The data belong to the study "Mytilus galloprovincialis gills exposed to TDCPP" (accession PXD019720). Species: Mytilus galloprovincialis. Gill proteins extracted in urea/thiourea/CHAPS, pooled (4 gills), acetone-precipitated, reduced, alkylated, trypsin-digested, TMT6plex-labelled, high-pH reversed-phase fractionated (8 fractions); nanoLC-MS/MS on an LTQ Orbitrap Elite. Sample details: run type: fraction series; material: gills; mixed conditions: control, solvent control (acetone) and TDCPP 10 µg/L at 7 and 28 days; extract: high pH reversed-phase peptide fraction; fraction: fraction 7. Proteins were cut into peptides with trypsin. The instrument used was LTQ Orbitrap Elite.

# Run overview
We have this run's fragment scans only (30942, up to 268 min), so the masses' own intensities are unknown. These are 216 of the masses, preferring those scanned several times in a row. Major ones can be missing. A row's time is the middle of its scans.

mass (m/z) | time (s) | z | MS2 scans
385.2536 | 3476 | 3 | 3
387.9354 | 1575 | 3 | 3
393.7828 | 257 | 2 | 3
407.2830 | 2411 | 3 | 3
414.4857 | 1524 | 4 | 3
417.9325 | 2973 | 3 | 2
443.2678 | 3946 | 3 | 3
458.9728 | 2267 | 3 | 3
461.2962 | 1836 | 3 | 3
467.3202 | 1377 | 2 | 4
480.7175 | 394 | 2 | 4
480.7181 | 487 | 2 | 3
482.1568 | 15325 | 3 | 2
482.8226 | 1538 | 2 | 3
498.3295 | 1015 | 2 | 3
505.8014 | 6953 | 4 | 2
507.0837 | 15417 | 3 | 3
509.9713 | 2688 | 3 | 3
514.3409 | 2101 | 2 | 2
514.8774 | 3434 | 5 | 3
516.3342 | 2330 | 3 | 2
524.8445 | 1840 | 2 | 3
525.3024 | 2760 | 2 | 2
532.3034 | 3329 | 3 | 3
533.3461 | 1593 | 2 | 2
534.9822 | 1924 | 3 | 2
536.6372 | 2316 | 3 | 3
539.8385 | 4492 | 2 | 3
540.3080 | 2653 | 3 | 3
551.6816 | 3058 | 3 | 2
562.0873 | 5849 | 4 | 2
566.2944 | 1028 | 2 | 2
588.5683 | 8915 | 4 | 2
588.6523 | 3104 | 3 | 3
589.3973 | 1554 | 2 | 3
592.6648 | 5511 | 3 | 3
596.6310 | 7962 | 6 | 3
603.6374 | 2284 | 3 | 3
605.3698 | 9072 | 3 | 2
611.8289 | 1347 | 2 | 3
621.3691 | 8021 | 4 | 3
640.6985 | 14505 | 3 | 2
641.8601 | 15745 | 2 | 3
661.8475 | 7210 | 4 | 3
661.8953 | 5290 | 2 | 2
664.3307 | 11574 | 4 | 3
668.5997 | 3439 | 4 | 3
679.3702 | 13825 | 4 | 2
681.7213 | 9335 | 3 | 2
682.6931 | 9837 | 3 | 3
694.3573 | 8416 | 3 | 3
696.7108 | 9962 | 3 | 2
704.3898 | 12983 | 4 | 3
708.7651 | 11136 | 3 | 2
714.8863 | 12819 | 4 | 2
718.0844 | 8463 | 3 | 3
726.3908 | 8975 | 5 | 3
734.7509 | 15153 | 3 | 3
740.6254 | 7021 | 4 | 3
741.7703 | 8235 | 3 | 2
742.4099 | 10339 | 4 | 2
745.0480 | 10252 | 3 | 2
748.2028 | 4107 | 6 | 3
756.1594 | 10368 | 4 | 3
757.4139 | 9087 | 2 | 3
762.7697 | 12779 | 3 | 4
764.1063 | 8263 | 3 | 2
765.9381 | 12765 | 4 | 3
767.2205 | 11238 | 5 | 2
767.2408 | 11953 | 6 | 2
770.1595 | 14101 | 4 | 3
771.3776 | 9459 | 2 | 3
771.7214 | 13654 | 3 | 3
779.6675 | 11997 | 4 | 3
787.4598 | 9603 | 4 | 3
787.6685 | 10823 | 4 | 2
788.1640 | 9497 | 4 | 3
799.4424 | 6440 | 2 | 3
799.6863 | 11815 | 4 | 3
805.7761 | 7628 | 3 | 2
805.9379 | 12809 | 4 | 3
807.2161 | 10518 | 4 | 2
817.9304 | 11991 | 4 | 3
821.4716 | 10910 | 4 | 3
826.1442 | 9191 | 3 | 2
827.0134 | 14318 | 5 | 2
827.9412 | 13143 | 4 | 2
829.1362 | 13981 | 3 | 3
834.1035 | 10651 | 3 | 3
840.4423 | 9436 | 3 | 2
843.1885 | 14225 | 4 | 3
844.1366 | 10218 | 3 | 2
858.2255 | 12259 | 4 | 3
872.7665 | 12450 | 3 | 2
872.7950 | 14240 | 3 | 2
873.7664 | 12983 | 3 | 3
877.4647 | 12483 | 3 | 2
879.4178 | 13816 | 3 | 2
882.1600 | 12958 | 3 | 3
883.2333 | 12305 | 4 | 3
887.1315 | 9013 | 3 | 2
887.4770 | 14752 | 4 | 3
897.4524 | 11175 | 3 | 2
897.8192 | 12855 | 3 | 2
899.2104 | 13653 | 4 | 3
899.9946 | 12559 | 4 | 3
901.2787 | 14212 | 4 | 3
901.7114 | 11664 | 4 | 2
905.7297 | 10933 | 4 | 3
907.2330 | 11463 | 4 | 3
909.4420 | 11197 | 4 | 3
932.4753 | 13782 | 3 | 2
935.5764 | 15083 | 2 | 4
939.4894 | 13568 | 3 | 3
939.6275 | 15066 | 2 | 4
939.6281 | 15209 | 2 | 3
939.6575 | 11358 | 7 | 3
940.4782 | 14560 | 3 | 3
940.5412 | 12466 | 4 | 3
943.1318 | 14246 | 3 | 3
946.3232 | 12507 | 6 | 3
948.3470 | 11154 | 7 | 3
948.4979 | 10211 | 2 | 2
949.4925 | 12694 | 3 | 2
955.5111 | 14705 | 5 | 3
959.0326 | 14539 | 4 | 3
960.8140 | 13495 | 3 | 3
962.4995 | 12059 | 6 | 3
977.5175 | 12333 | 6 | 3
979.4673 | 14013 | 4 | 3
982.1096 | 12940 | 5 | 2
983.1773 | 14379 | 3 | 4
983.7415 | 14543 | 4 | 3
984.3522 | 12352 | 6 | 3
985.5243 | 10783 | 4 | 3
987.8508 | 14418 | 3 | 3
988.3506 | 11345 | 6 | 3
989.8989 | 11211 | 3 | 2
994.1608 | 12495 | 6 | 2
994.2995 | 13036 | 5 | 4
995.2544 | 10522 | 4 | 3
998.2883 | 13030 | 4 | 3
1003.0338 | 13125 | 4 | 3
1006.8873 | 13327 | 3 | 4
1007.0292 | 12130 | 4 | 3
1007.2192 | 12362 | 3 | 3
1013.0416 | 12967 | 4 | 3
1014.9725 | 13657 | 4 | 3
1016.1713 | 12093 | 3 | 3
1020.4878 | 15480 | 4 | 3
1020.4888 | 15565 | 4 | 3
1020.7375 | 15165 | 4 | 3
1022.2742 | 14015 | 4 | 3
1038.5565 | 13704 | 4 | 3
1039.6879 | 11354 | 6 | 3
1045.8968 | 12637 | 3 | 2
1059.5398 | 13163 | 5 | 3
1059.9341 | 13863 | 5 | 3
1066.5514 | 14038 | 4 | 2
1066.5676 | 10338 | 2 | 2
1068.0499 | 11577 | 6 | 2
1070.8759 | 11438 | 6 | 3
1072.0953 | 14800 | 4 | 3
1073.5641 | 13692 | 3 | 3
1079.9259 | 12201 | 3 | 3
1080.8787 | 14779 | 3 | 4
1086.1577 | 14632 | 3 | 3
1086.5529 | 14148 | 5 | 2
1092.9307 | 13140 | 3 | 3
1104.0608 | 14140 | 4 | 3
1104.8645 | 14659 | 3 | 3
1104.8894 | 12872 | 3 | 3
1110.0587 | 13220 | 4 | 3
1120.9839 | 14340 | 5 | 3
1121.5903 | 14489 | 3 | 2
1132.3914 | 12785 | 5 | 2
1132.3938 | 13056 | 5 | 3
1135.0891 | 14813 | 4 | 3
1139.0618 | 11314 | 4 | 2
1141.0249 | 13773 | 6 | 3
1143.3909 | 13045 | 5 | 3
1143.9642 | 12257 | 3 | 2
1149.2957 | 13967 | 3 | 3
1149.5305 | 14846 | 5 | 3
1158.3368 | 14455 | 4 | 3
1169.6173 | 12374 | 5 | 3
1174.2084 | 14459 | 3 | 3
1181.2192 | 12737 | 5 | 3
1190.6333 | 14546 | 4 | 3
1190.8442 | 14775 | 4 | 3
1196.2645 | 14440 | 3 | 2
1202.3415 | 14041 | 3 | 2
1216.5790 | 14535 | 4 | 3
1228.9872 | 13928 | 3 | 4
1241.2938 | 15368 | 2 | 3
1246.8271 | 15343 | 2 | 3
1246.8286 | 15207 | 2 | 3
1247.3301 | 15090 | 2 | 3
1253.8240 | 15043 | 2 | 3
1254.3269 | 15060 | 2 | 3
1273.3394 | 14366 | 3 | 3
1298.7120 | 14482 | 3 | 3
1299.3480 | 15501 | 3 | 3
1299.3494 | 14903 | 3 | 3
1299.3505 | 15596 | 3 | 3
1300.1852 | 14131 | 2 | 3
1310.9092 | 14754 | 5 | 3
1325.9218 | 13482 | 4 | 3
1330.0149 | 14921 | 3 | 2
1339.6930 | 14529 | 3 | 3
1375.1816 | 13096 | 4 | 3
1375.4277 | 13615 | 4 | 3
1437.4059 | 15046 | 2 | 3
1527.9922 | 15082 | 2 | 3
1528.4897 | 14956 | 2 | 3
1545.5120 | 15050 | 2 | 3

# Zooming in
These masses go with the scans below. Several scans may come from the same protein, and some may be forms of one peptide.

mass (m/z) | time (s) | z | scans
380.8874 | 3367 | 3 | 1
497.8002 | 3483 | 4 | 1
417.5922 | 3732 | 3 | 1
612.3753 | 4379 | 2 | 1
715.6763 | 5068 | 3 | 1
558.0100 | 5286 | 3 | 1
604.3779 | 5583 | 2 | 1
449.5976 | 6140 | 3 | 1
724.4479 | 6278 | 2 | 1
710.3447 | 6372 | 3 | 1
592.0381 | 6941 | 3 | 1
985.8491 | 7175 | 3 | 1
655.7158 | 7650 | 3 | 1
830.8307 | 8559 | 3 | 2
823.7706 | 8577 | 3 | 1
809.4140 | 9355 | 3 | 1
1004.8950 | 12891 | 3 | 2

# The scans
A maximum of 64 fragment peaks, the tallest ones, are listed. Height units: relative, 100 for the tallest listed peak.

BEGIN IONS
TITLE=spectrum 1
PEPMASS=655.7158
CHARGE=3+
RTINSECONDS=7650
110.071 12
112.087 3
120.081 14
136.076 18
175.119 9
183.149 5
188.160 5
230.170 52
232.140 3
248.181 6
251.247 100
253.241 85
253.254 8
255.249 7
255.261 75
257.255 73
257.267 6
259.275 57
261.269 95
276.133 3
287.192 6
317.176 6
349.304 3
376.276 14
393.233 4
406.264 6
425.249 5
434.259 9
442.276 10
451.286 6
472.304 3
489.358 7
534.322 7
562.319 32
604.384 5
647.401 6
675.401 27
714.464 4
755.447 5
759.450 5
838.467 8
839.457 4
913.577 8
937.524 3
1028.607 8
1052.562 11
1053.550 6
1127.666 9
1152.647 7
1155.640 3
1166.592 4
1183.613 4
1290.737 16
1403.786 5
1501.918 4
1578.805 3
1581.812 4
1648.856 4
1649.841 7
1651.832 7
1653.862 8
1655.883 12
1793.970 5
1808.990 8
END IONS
Candidates:
* [TMT6plex]-GFQIYVDNK[TMT6plex]PLGR, 99%
Protein: Fibronectin type-III domain-containing protein (MGAL_10B018343, A0A8B6G0F8)
Matched peaks:
  230.170 tag ion
  562.319 b3
  675.401 b4
  136.076 imm(Y)
  1290.737 y9
  120.081 imm(F)
  1052.562 b7
  442.276 y4
  175.119 y1
  1127.666 y8
  434.259 b2
  913.577 y6
  1028.607 y7
  838.467 b5
  534.322 a3
  287.192 b1
  406.264 a2
  425.249 y4-NH3
  1166.592 b8
  232.140 y2
  112.087 imm(R-NH3)
  937.524 b6

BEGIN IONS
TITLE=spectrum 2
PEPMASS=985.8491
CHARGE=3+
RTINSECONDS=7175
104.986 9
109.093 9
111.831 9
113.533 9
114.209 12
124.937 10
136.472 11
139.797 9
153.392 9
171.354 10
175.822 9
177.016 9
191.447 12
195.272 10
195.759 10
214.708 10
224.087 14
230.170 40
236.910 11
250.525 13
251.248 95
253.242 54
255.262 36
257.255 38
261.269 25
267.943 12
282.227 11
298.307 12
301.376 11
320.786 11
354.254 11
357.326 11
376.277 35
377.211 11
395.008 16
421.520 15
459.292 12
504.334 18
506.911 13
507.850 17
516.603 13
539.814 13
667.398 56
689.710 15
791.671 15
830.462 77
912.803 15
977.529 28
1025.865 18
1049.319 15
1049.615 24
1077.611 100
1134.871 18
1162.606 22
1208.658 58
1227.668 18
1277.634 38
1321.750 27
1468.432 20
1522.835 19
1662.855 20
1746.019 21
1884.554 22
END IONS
Candidates:
* [TMT6plex]-K[TMT6plex]TAC[Carbamidomethyl]SAMITQGAN[Deamidated]GQFYYQK[TMT6plex], 90%
Protein: Uncharacterized protein (MGAL_10B005637, A0A8B6FYG0)
Matched peaks:
  1077.611 b6
  830.462 y4
  1208.658 b7
  667.398 y3
  230.170 tag ion
  1277.634 y8
  376.277 y1
  977.529 y5
  1321.750 b8
  1049.615 a6
  1162.606 y7
  504.334 y2

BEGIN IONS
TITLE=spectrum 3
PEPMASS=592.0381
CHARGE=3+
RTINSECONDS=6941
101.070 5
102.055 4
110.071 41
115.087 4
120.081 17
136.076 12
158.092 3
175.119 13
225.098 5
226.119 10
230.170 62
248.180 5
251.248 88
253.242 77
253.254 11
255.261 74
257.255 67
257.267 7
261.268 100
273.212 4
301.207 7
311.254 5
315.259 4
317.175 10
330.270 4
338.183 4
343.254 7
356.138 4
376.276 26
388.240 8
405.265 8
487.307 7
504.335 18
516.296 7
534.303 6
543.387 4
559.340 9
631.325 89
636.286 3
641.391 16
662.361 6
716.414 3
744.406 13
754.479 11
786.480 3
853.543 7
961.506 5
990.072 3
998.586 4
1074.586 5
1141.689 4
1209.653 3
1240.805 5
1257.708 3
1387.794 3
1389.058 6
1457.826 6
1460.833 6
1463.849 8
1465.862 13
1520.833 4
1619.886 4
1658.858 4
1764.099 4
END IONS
Candidates:
* [TMT6plex]-IK[TMT6plex]LGLEQPVYR, 90%
Protein: Fibronectin type-III domain-containing protein (MGAL_10B018343, A0A8B6G0F8)
Matched peaks:
  230.170 tag ion
  175.119 y1
  136.076 imm(Y)
  343.254 b1
  662.361 y5
  534.303 y4
  1074.586 y9
  1240.805 b7
  101.070 imm(Q)
  961.506 y8
  315.259 a1
  338.183 y2
  102.055 imm(E)
  158.092 y1-NH3
Likely also present: [TMT6plex]-ASQDIPQWSHMVLHQK[TMT6plex]/4 at m/z 591.57, with y1 376.276, b2 388.240, y2 504.335, b3 516.296, b4 631.325, y3 641.391, b5 744.406, y4 754.479, y5 853.543

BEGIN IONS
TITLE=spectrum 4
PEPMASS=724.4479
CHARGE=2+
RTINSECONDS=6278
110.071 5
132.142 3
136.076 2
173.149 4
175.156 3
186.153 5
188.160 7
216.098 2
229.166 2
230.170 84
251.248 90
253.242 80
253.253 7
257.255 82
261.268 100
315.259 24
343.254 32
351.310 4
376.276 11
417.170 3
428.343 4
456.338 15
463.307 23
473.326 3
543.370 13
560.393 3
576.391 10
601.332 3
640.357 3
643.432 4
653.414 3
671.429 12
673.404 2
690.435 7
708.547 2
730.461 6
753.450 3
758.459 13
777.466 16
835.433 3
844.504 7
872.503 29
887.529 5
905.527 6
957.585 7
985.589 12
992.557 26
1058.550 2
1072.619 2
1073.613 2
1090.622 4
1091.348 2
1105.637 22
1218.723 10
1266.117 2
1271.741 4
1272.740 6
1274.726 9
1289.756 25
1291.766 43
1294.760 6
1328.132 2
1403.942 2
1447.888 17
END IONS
Candidates:
* [TMT6plex]-LLSQSNISK[TMT6plex], 99%
Protein: non-specific serine/threonine protein kinase (MGAL_10B034159, A0A8B6E2E6)
Matched peaks:
  230.170 tag ion
  343.254 b1
  872.503 b6
  992.557 y7
  315.259 a1
  463.307 y2
  1105.637 y8
  1447.888 parent
  777.466 y5
  456.338 b2
  758.459 b5
  543.370 b3
  671.429 b4
  985.589 b7
  376.276 y1
  576.391 y3
  844.504 a6
  690.435 y4
  905.527 y6
  730.461 a5
  428.343 a2
  643.432 a4
  653.414 b4-H2O
  417.170 internal SQSN
  1072.619 b8
  673.404 y4-NH3

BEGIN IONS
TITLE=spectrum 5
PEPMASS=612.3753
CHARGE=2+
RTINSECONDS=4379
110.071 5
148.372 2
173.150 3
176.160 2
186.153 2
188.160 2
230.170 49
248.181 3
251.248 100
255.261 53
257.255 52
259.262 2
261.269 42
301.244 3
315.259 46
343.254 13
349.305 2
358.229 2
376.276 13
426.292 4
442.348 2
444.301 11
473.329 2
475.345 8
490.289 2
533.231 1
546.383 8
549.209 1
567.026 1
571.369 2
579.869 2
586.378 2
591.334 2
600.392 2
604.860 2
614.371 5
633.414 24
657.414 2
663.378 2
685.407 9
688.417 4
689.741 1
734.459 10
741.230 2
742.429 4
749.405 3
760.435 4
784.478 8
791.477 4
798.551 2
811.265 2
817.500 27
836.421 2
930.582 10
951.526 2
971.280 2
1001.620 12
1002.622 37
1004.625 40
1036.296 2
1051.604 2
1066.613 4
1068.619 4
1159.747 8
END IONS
Candidates:
* [TMT6plex]-IM[Oxidation]TSAVK[TMT6plex], 99%
Protein: Uncharacterized protein (MGAL_10B005637, A0A8B6FYG0)
Matched peaks:
  230.170 tag ion
  315.259 a1
  817.500 y6-CH4SO
  633.414 y4
  343.254 b1
  376.276 y1
  734.459 y5
  685.407 b5-CH4SO
  546.383 y3
  475.345 y2
  784.478 b6-CH4SO
  614.371 b4-CH4SO
  426.292 b2-CH4SO
  749.405 b5
  490.289 b2
  591.334 b3

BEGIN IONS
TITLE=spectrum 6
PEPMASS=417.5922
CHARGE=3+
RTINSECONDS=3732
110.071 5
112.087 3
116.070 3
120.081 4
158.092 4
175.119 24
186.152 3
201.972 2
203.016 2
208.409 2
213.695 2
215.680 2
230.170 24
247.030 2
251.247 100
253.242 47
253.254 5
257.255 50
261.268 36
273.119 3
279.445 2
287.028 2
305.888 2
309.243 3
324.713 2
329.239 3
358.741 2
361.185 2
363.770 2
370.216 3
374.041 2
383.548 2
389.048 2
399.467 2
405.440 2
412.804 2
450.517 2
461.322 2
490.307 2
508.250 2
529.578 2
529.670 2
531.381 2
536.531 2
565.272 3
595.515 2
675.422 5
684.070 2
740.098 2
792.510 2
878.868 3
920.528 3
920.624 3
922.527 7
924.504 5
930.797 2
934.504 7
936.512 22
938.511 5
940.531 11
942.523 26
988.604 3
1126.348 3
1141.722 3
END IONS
Candidates:
* [TMT6plex]-VK[TMT6plex]GFADR, 90%
Protein: Uncharacterized protein (MGAL_10B005637, A0A8B6FYG0)
Matched peaks:
  230.170 tag ion
  175.119 y1
  922.527 y6
  158.092 y1-NH3
  120.081 imm(F)
  565.272 y5
  329.239 b1
  112.087 imm(R-NH3)
  273.119 y2-NH3
  361.185 y3
  508.250 y4

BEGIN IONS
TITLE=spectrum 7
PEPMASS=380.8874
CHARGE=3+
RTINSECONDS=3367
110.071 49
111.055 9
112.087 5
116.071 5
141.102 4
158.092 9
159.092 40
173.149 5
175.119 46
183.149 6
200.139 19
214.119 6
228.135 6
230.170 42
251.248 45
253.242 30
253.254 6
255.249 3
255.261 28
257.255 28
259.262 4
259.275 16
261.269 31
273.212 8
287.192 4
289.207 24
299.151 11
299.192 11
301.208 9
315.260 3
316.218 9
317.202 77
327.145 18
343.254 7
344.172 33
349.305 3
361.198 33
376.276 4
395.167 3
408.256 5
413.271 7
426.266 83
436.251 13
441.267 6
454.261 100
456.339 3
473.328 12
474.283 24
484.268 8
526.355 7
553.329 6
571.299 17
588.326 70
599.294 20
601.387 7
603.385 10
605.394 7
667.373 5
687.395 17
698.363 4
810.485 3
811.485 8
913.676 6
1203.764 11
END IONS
Candidates:
* [TMT6plex]-SHVNIWR, 99%
Protein: Uncharacterized protein (MGAL_10B005637, A0A8B6FYG0)
Matched peaks:
  454.261 b2
  426.266 a2
  317.202 b1
  588.326 y4
  110.071 imm(H)
  175.119 y1
  230.170 tag ion
  159.092 imm(W)
  361.198 y2
  344.172 y2-NH3
  474.283 y3
  289.207 a1
  200.139 internal NI-CO
  687.395 y5
  571.299 y4-NH3
  436.251 b2-H2O
  158.092 y1-NH3
  214.119 internal VN
  228.135 internal NI
  553.329 b3
  667.373 b4
  112.087 imm(R-NH3)

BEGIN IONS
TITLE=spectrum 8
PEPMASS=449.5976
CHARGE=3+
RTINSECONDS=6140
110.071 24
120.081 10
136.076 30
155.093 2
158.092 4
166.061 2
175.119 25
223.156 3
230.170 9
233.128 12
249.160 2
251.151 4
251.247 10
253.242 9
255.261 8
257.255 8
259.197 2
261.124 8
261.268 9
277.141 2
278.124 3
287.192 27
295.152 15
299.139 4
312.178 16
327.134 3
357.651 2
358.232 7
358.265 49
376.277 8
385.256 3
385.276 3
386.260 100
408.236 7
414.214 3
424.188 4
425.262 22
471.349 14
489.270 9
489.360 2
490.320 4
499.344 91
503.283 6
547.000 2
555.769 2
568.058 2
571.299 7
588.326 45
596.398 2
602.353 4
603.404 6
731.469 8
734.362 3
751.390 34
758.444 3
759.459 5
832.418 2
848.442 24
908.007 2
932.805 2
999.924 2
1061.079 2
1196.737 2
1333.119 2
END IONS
Candidates:
* [TMT6plex]-GVIPYYLHR, 99%
Protein: Uncharacterized protein (MGAL_10B091485, A0A8B6GL80)
Matched peaks:
  386.260 b2
  499.344 b3
  358.265 a2
  588.326 y4
  751.390 y5
  136.076 imm(Y)
  287.192 b1
  175.119 y1
  848.442 y6
  110.071 imm(H)
  425.262 y3
  312.178 y2
  295.152 y2-NH3
  471.349 a3
  233.128 internal PY-CO
  230.170 tag ion
  731.469 a5
  261.124 internal PY
  408.236 y3-NH3
  571.299 y4-NH3
  759.459 b5
  251.151 internal LH
  424.188 internal PYY
  158.092 y1-NH3
  299.139 internal YY-CO
  734.362 y5-NH3
  223.156 internal LH-CO
  327.134 internal YY
  414.214 internal YLH
  596.398 b4
  259.197 a1

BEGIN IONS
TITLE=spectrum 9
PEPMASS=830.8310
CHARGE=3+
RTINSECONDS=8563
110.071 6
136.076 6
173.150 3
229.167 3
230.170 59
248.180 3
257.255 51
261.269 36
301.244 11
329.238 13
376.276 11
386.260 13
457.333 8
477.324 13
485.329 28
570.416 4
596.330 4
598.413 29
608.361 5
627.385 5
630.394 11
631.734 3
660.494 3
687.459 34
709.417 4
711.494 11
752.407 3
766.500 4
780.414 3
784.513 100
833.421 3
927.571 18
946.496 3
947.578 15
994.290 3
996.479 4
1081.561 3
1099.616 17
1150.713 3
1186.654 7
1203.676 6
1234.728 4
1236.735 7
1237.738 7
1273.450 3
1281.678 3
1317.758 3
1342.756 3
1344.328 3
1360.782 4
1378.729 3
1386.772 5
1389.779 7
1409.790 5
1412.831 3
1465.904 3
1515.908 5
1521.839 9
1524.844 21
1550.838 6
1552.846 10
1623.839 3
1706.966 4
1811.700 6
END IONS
Candidates:
* [TMT6plex]-VGVIITDGDSK[TMT6plex]YPPLTK[TMT6plex], 99%
Protein: Uncharacterized protein (MGAL_10B005637, A0A8B6FYG0)
Matched peaks:
  784.513 y5
  230.170 tag ion
  687.459 y4
  598.413 b4
  485.329 b3
  927.571 b7
  1099.616 b9
  947.578 y6
  329.238 b1
  386.260 b2
  477.324 y2
  301.244 a1
  711.494 b5
  376.276 y1
  457.333 a3
  1186.654 b10
  136.076 imm(Y)
  608.361 internal SK[TMT6plex]Y
  1706.966 b12
  570.416 a4
  766.500 y5-H2O

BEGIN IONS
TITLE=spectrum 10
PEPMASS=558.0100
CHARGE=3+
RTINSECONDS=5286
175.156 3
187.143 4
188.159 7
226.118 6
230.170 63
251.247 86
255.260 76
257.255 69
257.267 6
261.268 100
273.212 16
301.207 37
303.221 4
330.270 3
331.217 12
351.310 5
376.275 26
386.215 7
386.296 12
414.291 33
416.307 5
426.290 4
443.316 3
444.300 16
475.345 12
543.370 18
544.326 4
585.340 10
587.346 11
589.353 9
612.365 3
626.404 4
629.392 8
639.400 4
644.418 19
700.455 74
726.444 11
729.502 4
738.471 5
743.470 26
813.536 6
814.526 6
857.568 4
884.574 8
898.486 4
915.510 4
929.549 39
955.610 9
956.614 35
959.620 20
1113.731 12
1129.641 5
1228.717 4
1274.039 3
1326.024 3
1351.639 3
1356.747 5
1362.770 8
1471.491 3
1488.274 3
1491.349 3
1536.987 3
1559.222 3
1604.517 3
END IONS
Candidates:
* [TMT6plex]-TIVTIGDPNRK[TMT6plex], 99%
Protein: non-specific serine/threonine protein kinase (MGAL_10B034159, A0A8B6E2E6)
Matched peaks:
  230.170 tag ion
  929.549 b7
  743.470 y4
  376.275 y1
  644.418 b4
  543.370 b3
  444.300 b2
  331.217 b1
  726.444 y4-NH3
  629.392 y3-NH3
  814.526 b6
  1129.641 y8
  416.307 a2
  626.404 b4-H2O
  915.510 y6
  898.486 y6-NH3
  303.221 a1
  426.290 b2-H2O
  1228.717 y9

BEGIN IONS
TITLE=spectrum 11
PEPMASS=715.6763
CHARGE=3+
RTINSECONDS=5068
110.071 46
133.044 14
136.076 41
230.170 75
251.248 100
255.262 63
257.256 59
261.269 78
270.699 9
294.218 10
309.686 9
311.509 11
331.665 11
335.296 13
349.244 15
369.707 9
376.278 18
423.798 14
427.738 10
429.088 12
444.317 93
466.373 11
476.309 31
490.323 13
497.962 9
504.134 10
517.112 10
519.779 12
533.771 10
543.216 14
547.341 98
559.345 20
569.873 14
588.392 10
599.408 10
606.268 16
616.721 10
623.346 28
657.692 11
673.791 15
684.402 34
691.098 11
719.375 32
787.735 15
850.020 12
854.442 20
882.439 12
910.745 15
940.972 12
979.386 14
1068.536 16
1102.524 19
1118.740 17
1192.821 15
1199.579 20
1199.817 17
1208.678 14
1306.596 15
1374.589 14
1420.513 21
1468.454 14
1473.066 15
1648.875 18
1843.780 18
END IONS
Candidates:
* [TMT6plex]-FVM[Oxidation]C[Carbamidomethyl]YPSEDSHGNK[TMT6plex], 99%
Protein: Uncharacterized protein (MGAL_10B005637, A0A8B6FYG0)
Matched peaks:
  547.341 y3
  230.170 tag ion
  110.071 imm(H)
  136.076 imm(Y)
  684.402 y4
  719.375 b4-CH4SO
  476.309 b2
  623.346 b3
  1199.579 y9
  559.345 b3-CH4SO
  1102.524 y8
  376.278 y1
  349.244 a1
  133.044 imm(C(cam))
  1374.589 b9
  490.323 y2
  882.439 b5-CH4SO

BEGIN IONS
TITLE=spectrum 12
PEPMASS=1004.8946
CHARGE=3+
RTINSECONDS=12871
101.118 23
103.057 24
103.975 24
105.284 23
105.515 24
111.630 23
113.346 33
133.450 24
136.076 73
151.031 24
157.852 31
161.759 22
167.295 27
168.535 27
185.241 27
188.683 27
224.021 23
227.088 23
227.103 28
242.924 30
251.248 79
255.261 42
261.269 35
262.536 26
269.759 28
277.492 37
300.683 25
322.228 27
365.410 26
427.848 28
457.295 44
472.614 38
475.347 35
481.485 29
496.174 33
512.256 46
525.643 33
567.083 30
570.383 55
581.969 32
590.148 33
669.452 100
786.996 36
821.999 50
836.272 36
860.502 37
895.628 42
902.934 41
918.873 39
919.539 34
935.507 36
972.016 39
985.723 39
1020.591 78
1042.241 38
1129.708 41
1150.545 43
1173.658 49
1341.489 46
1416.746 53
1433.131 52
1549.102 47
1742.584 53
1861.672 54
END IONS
Candidates:
* [TMT6plex]-VGALVYSTIVPEYFAPSDNSVVVK[TMT6plex], 90%
Protein: Uncharacterized protein (MGAL_10B005637, A0A8B6FYG0)
Matched peaks:
  669.452 b5
  1020.591 b8
  136.076 imm(Y)
  570.383 b4
  1173.658 y9
  457.295 b3
  475.347 y2
  919.539 b7

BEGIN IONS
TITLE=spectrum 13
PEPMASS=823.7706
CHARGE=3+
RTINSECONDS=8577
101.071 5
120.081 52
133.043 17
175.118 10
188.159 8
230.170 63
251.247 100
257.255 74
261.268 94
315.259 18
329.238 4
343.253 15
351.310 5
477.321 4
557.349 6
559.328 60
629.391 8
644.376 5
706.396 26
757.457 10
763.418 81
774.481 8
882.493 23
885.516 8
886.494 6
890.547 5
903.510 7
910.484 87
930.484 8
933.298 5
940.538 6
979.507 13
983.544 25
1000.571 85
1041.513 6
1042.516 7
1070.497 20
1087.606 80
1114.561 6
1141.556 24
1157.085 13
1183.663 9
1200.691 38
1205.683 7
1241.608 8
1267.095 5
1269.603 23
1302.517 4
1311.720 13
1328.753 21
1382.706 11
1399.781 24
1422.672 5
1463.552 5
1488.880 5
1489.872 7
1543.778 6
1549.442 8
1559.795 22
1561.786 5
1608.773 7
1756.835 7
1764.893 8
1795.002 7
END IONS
Candidates:
* [TMT6plex]-LTDFGFC[Carbamidomethyl]AQLSPEQNK[TMT6plex]R, 99%
Protein: non-specific serine/threonine protein kinase (MGAL_10B034159, A0A8B6E2E6)
Matched peaks:
  910.484 b6
  1000.571 y6
  763.418 b5
  1087.606 y7
  230.170 tag ion
  559.328 b3
  120.081 imm(F)
  1200.691 y8
  706.396 b4
  983.544 y6-NH3
  1141.556 b8
  1399.781 y10
  1269.603 b9
  882.493 a6
  1559.795 y11
  1328.753 y9
  1070.497 b7
  315.259 a1
  133.043 imm(C(cam))
  343.253 b1
  1311.720 y9-NH3
  1382.706 b10
  175.118 y1
  757.457 y4-NH3
  1183.663 y8-NH3
  774.481 y4
  629.391 y3-NH3
  1241.608 a9
  885.516 y5-H2O
  1042.516 a7
  903.510 y5
  886.494 y5-NH3
  101.071 imm(Q)

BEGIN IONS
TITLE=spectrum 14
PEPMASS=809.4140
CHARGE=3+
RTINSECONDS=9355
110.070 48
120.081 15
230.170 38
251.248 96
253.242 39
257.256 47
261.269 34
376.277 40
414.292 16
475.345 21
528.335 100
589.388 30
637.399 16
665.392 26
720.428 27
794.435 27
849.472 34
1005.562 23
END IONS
Candidates:
* [TMT6plex]-LANHEFMDSFGVEMNVK[TMT6plex], 99%
Protein: Uncharacterized protein (MGAL_10B005637, A0A8B6FYG0)
Matched peaks:
  528.335 b3
  110.070 imm(H)
  376.277 y1
  230.170 tag ion
  849.472 y5
  589.388 y3
  794.435 b5
  720.428 y4
  665.392 b4
  1005.562 y7
  475.345 y2
  414.292 b2
  637.399 a4
  120.081 imm(F)

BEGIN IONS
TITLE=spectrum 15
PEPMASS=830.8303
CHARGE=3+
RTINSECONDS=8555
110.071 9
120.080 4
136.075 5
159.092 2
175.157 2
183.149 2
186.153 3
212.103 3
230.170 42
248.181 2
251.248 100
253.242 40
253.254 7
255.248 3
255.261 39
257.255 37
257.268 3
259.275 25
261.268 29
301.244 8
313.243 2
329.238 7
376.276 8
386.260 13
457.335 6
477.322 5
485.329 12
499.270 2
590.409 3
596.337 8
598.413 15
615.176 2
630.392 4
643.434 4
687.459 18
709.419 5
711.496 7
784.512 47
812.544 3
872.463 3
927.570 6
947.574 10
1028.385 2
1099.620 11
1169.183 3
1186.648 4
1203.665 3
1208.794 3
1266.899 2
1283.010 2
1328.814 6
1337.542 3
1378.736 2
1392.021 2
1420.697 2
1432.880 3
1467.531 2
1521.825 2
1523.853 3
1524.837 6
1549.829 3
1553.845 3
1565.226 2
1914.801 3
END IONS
Same precursor as scan 9 and at about the same time. The peaks in common include that scan's b7, b9, b10, y1, y2, y4, y5 and y6.
Candidates:
* [TMT6plex]-VGVIITDGDSK[TMT6plex]YPPLTK[TMT6plex], 99%
Protein: Uncharacterized protein (MGAL_10B005637, A0A8B6FYG0)
Matched peaks:
  784.512 y5
  230.170 tag ion
  687.459 y4
  598.413 b4
  386.260 b2
  485.329 b3
  1099.620 b9
  947.574 y6
  376.276 y1
  301.244 a1
  329.238 b1
  711.496 b5
  927.570 b7
  457.335 a3
  477.322 y2
  136.075 imm(Y)
  1186.648 b10
  590.409 y3
  812.544 b6

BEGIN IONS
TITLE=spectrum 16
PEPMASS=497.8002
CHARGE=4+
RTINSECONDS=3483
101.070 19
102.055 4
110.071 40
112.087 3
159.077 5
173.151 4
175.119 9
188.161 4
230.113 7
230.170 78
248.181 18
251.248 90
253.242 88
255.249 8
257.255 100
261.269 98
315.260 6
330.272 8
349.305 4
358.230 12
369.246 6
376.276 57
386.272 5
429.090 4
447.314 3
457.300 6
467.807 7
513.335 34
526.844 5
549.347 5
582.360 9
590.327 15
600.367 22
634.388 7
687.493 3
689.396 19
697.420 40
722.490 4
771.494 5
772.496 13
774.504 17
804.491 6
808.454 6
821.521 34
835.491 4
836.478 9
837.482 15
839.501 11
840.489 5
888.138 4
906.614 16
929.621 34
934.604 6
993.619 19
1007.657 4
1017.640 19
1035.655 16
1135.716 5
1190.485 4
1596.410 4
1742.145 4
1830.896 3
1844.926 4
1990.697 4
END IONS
Candidates:
* [TMT6plex]-RPPAVAITQQPSHK[TMT6plex], 99%
Protein: Fibronectin type-III domain-containing protein (MGAL_10B018343, A0A8B6G0F8)
Matched peaks:
  230.170 tag ion
  376.276 y1
  697.420 y4
  110.071 imm(H)
  513.335 y2
  821.521 b6
  600.367 y3
  1017.640 b8-H2O
  101.070 imm(Q)
  1035.655 b8
  906.614 a7
  582.360 b9^2
  634.388 b4-NH3
  467.807 b7^2
  934.604 b7
  808.454 y5-NH3
  804.491 b6-NH3
  386.272 b1
  1007.657 a8
  112.087 imm(R-NH3)

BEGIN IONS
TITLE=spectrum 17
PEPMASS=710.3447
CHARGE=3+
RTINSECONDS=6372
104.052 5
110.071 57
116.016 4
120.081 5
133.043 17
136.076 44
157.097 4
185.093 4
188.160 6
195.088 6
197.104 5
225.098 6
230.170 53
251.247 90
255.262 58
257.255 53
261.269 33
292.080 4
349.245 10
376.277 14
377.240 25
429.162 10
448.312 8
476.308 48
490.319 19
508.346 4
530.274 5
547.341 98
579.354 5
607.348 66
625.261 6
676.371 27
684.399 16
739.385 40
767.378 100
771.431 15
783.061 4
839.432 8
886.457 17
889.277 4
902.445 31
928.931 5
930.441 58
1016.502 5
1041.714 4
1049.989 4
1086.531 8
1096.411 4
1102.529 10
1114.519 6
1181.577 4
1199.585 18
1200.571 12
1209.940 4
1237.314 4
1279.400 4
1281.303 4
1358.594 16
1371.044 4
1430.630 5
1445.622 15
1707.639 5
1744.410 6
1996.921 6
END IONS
Relative to scan 11, this peptide measures about 15.99 Da lighter. The peaks in common include scan 11's b2, y1, y2, y3, y4, y8 and y9. Moved by the same mass: scan 11's b3 to 607.348, b9 to 1358.594.
Candidates:
* [TMT6plex]-FVMC[Carbamidomethyl]YPSEDSHGNK[TMT6plex], 99%
Protein: Uncharacterized protein (MGAL_10B005637, A0A8B6FYG0)
Matched peaks:
  767.378 b4
  547.341 y3
  607.348 b3
  930.441 b5
  110.071 imm(H)
  230.170 tag ion
  476.308 b2
  136.076 imm(Y)
  739.385 a4
  902.445 a5
  377.240 b1
  490.319 y2
  1199.585 y9
  886.457 y6
  133.043 imm(C(cam))
  1358.594 b9
  684.399 y4
  771.431 y5
  1445.622 b10
  376.277 y1
  1102.529 y8
  349.245 a1
  429.162 internal PSED
  448.312 a2
  1086.531 a7
  225.098 internal SH
  1114.519 b7
  195.088 internal HG
  104.052 imm(M)
  197.104 internal SH-CO
  120.081 imm(F)
  579.354 a3
  185.093 internal PS
  1181.577 y9-H2O
  292.080 internal MC[Carbamidomethyl]
  157.097 internal PS-CO

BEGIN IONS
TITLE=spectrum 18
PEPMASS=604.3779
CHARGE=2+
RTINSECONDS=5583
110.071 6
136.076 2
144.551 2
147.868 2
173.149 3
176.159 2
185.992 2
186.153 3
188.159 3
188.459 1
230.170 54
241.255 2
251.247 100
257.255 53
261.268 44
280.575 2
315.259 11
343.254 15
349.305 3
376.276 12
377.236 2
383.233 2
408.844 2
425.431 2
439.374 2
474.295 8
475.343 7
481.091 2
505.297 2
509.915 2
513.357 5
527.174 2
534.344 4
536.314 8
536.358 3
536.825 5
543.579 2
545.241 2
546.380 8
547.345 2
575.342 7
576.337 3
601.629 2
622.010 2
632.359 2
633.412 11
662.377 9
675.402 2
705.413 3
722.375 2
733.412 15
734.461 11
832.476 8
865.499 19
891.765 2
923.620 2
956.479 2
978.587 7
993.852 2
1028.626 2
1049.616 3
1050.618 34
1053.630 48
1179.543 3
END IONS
Relative to scan 5, the neutral mass is about 15.99 Da lighter. The peaks in common include scan 5's b1, y1, y2, y3, y4 and y5. Moved by the same mass: that scan's b2 to 474.295, b3 to 575.342, b5 to 733.412.
Candidates:
* [TMT6plex]-IMTSAVK[TMT6plex], 99%
Protein: Uncharacterized protein (MGAL_10B005637, A0A8B6FYG0)
Matched peaks:
  230.170 tag ion
  865.499 y6
  343.254 b1
  733.412 b5
  376.276 y1
  315.259 a1
  633.412 y4
  734.461 y5
  662.377 b4
  832.476 b6
  474.295 b2
  546.380 y3
  575.342 b3
  475.343 y2
  705.413 a5
  547.345 a3

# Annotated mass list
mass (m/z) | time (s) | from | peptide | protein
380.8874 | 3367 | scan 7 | [TMT6plex]-SHVNIWR | Uncharacterized protein (A0A8B6FYG0)
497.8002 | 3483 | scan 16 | [TMT6plex]-RPPAVAITQQPSHK[TMT6plex] | Fibronectin type-III domain-containing protein (A0A8B6G0F8)
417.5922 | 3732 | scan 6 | [TMT6plex]-VK[TMT6plex]GFADR | Uncharacterized protein (A0A8B6FYG0)
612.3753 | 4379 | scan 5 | [TMT6plex]-IM[Oxidation]TSAVK[TMT6plex] | Uncharacterized protein (A0A8B6FYG0)
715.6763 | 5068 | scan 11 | [TMT6plex]-FVM[Oxidation]C[Carbamidomethyl]YPSEDSHGNK[TMT6plex] | Uncharacterized protein (A0A8B6FYG0)
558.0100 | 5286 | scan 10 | [TMT6plex]-TIVTIGDPNRK[TMT6plex] | non-specific serine/threonine protein kinase (A0A8B6E2E6)
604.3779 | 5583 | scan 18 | [TMT6plex]-IMTSAVK[TMT6plex] | Uncharacterized protein (A0A8B6FYG0)
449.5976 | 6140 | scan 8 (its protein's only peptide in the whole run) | [TMT6plex]-GVIPYYLHR | Uncharacterized protein (A0A8B6GL80) (rests on one peptide)
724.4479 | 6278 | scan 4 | [TMT6plex]-LLSQSNISK[TMT6plex] | non-specific serine/threonine protein kinase (A0A8B6E2E6)
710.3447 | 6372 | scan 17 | [TMT6plex]-FVMC[Carbamidomethyl]YPSEDSHGNK[TMT6plex] | Uncharacterized protein (A0A8B6FYG0)
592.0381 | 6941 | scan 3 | [TMT6plex]-IK[TMT6plex]LGLEQPVYR | Fibronectin type-III domain-containing protein (A0A8B6G0F8)
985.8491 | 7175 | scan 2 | [TMT6plex]-K[TMT6plex]TAC[Carbamidomethyl]SAMITQGAN[Deamidated]GQFYYQK[TMT6plex] | Uncharacterized protein (A0A8B6FYG0)
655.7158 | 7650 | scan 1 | [TMT6plex]-GFQIYVDNK[TMT6plex]PLGR | Fibronectin type-III domain-containing protein (A0A8B6G0F8)
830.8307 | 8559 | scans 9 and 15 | [TMT6plex]-VGVIITDGDSK[TMT6plex]YPPLTK[TMT6plex] | Uncharacterized protein (A0A8B6FYG0)
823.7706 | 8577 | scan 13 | [TMT6plex]-LTDFGFC[Carbamidomethyl]AQLSPEQNK[TMT6plex]R | non-specific serine/threonine protein kinase (A0A8B6E2E6)
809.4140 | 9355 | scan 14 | [TMT6plex]-LANHEFMDSFGVEMNVK[TMT6plex] | Uncharacterized protein (A0A8B6FYG0)
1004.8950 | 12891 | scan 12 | [TMT6plex]-VGALVYSTIVPEYFAPSDNSVVVK[TMT6plex] | Uncharacterized protein (A0A8B6FYG0)

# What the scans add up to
- Scans 1, 3 and 16: 3 peptides of Fibronectin type-III domain-containing protein (MGAL_10B018343, A0A8B6G0F8). These scans cover residues 337-349, 397-410 and 1767-1777 of its 2164 residues.
- Scans 2, 5, 6, 7, 9, 11, 12, 14, 15, 17 and 18: 8 peptides of Uncharacterized protein (MGAL_10B005637, A0A8B6FYG0). These scans cover residues 493-516, 550-566, 674-694, 810-816, 845-864 and 890-913 of its 1011 residues.
- Scans 4, 10 and 13: 3 peptides of non-specific serine/threonine protein kinase (MGAL_10B034159, A0A8B6E2E6). These scans cover residues 94-102, 237-247 and 387-403 of its 526 residues.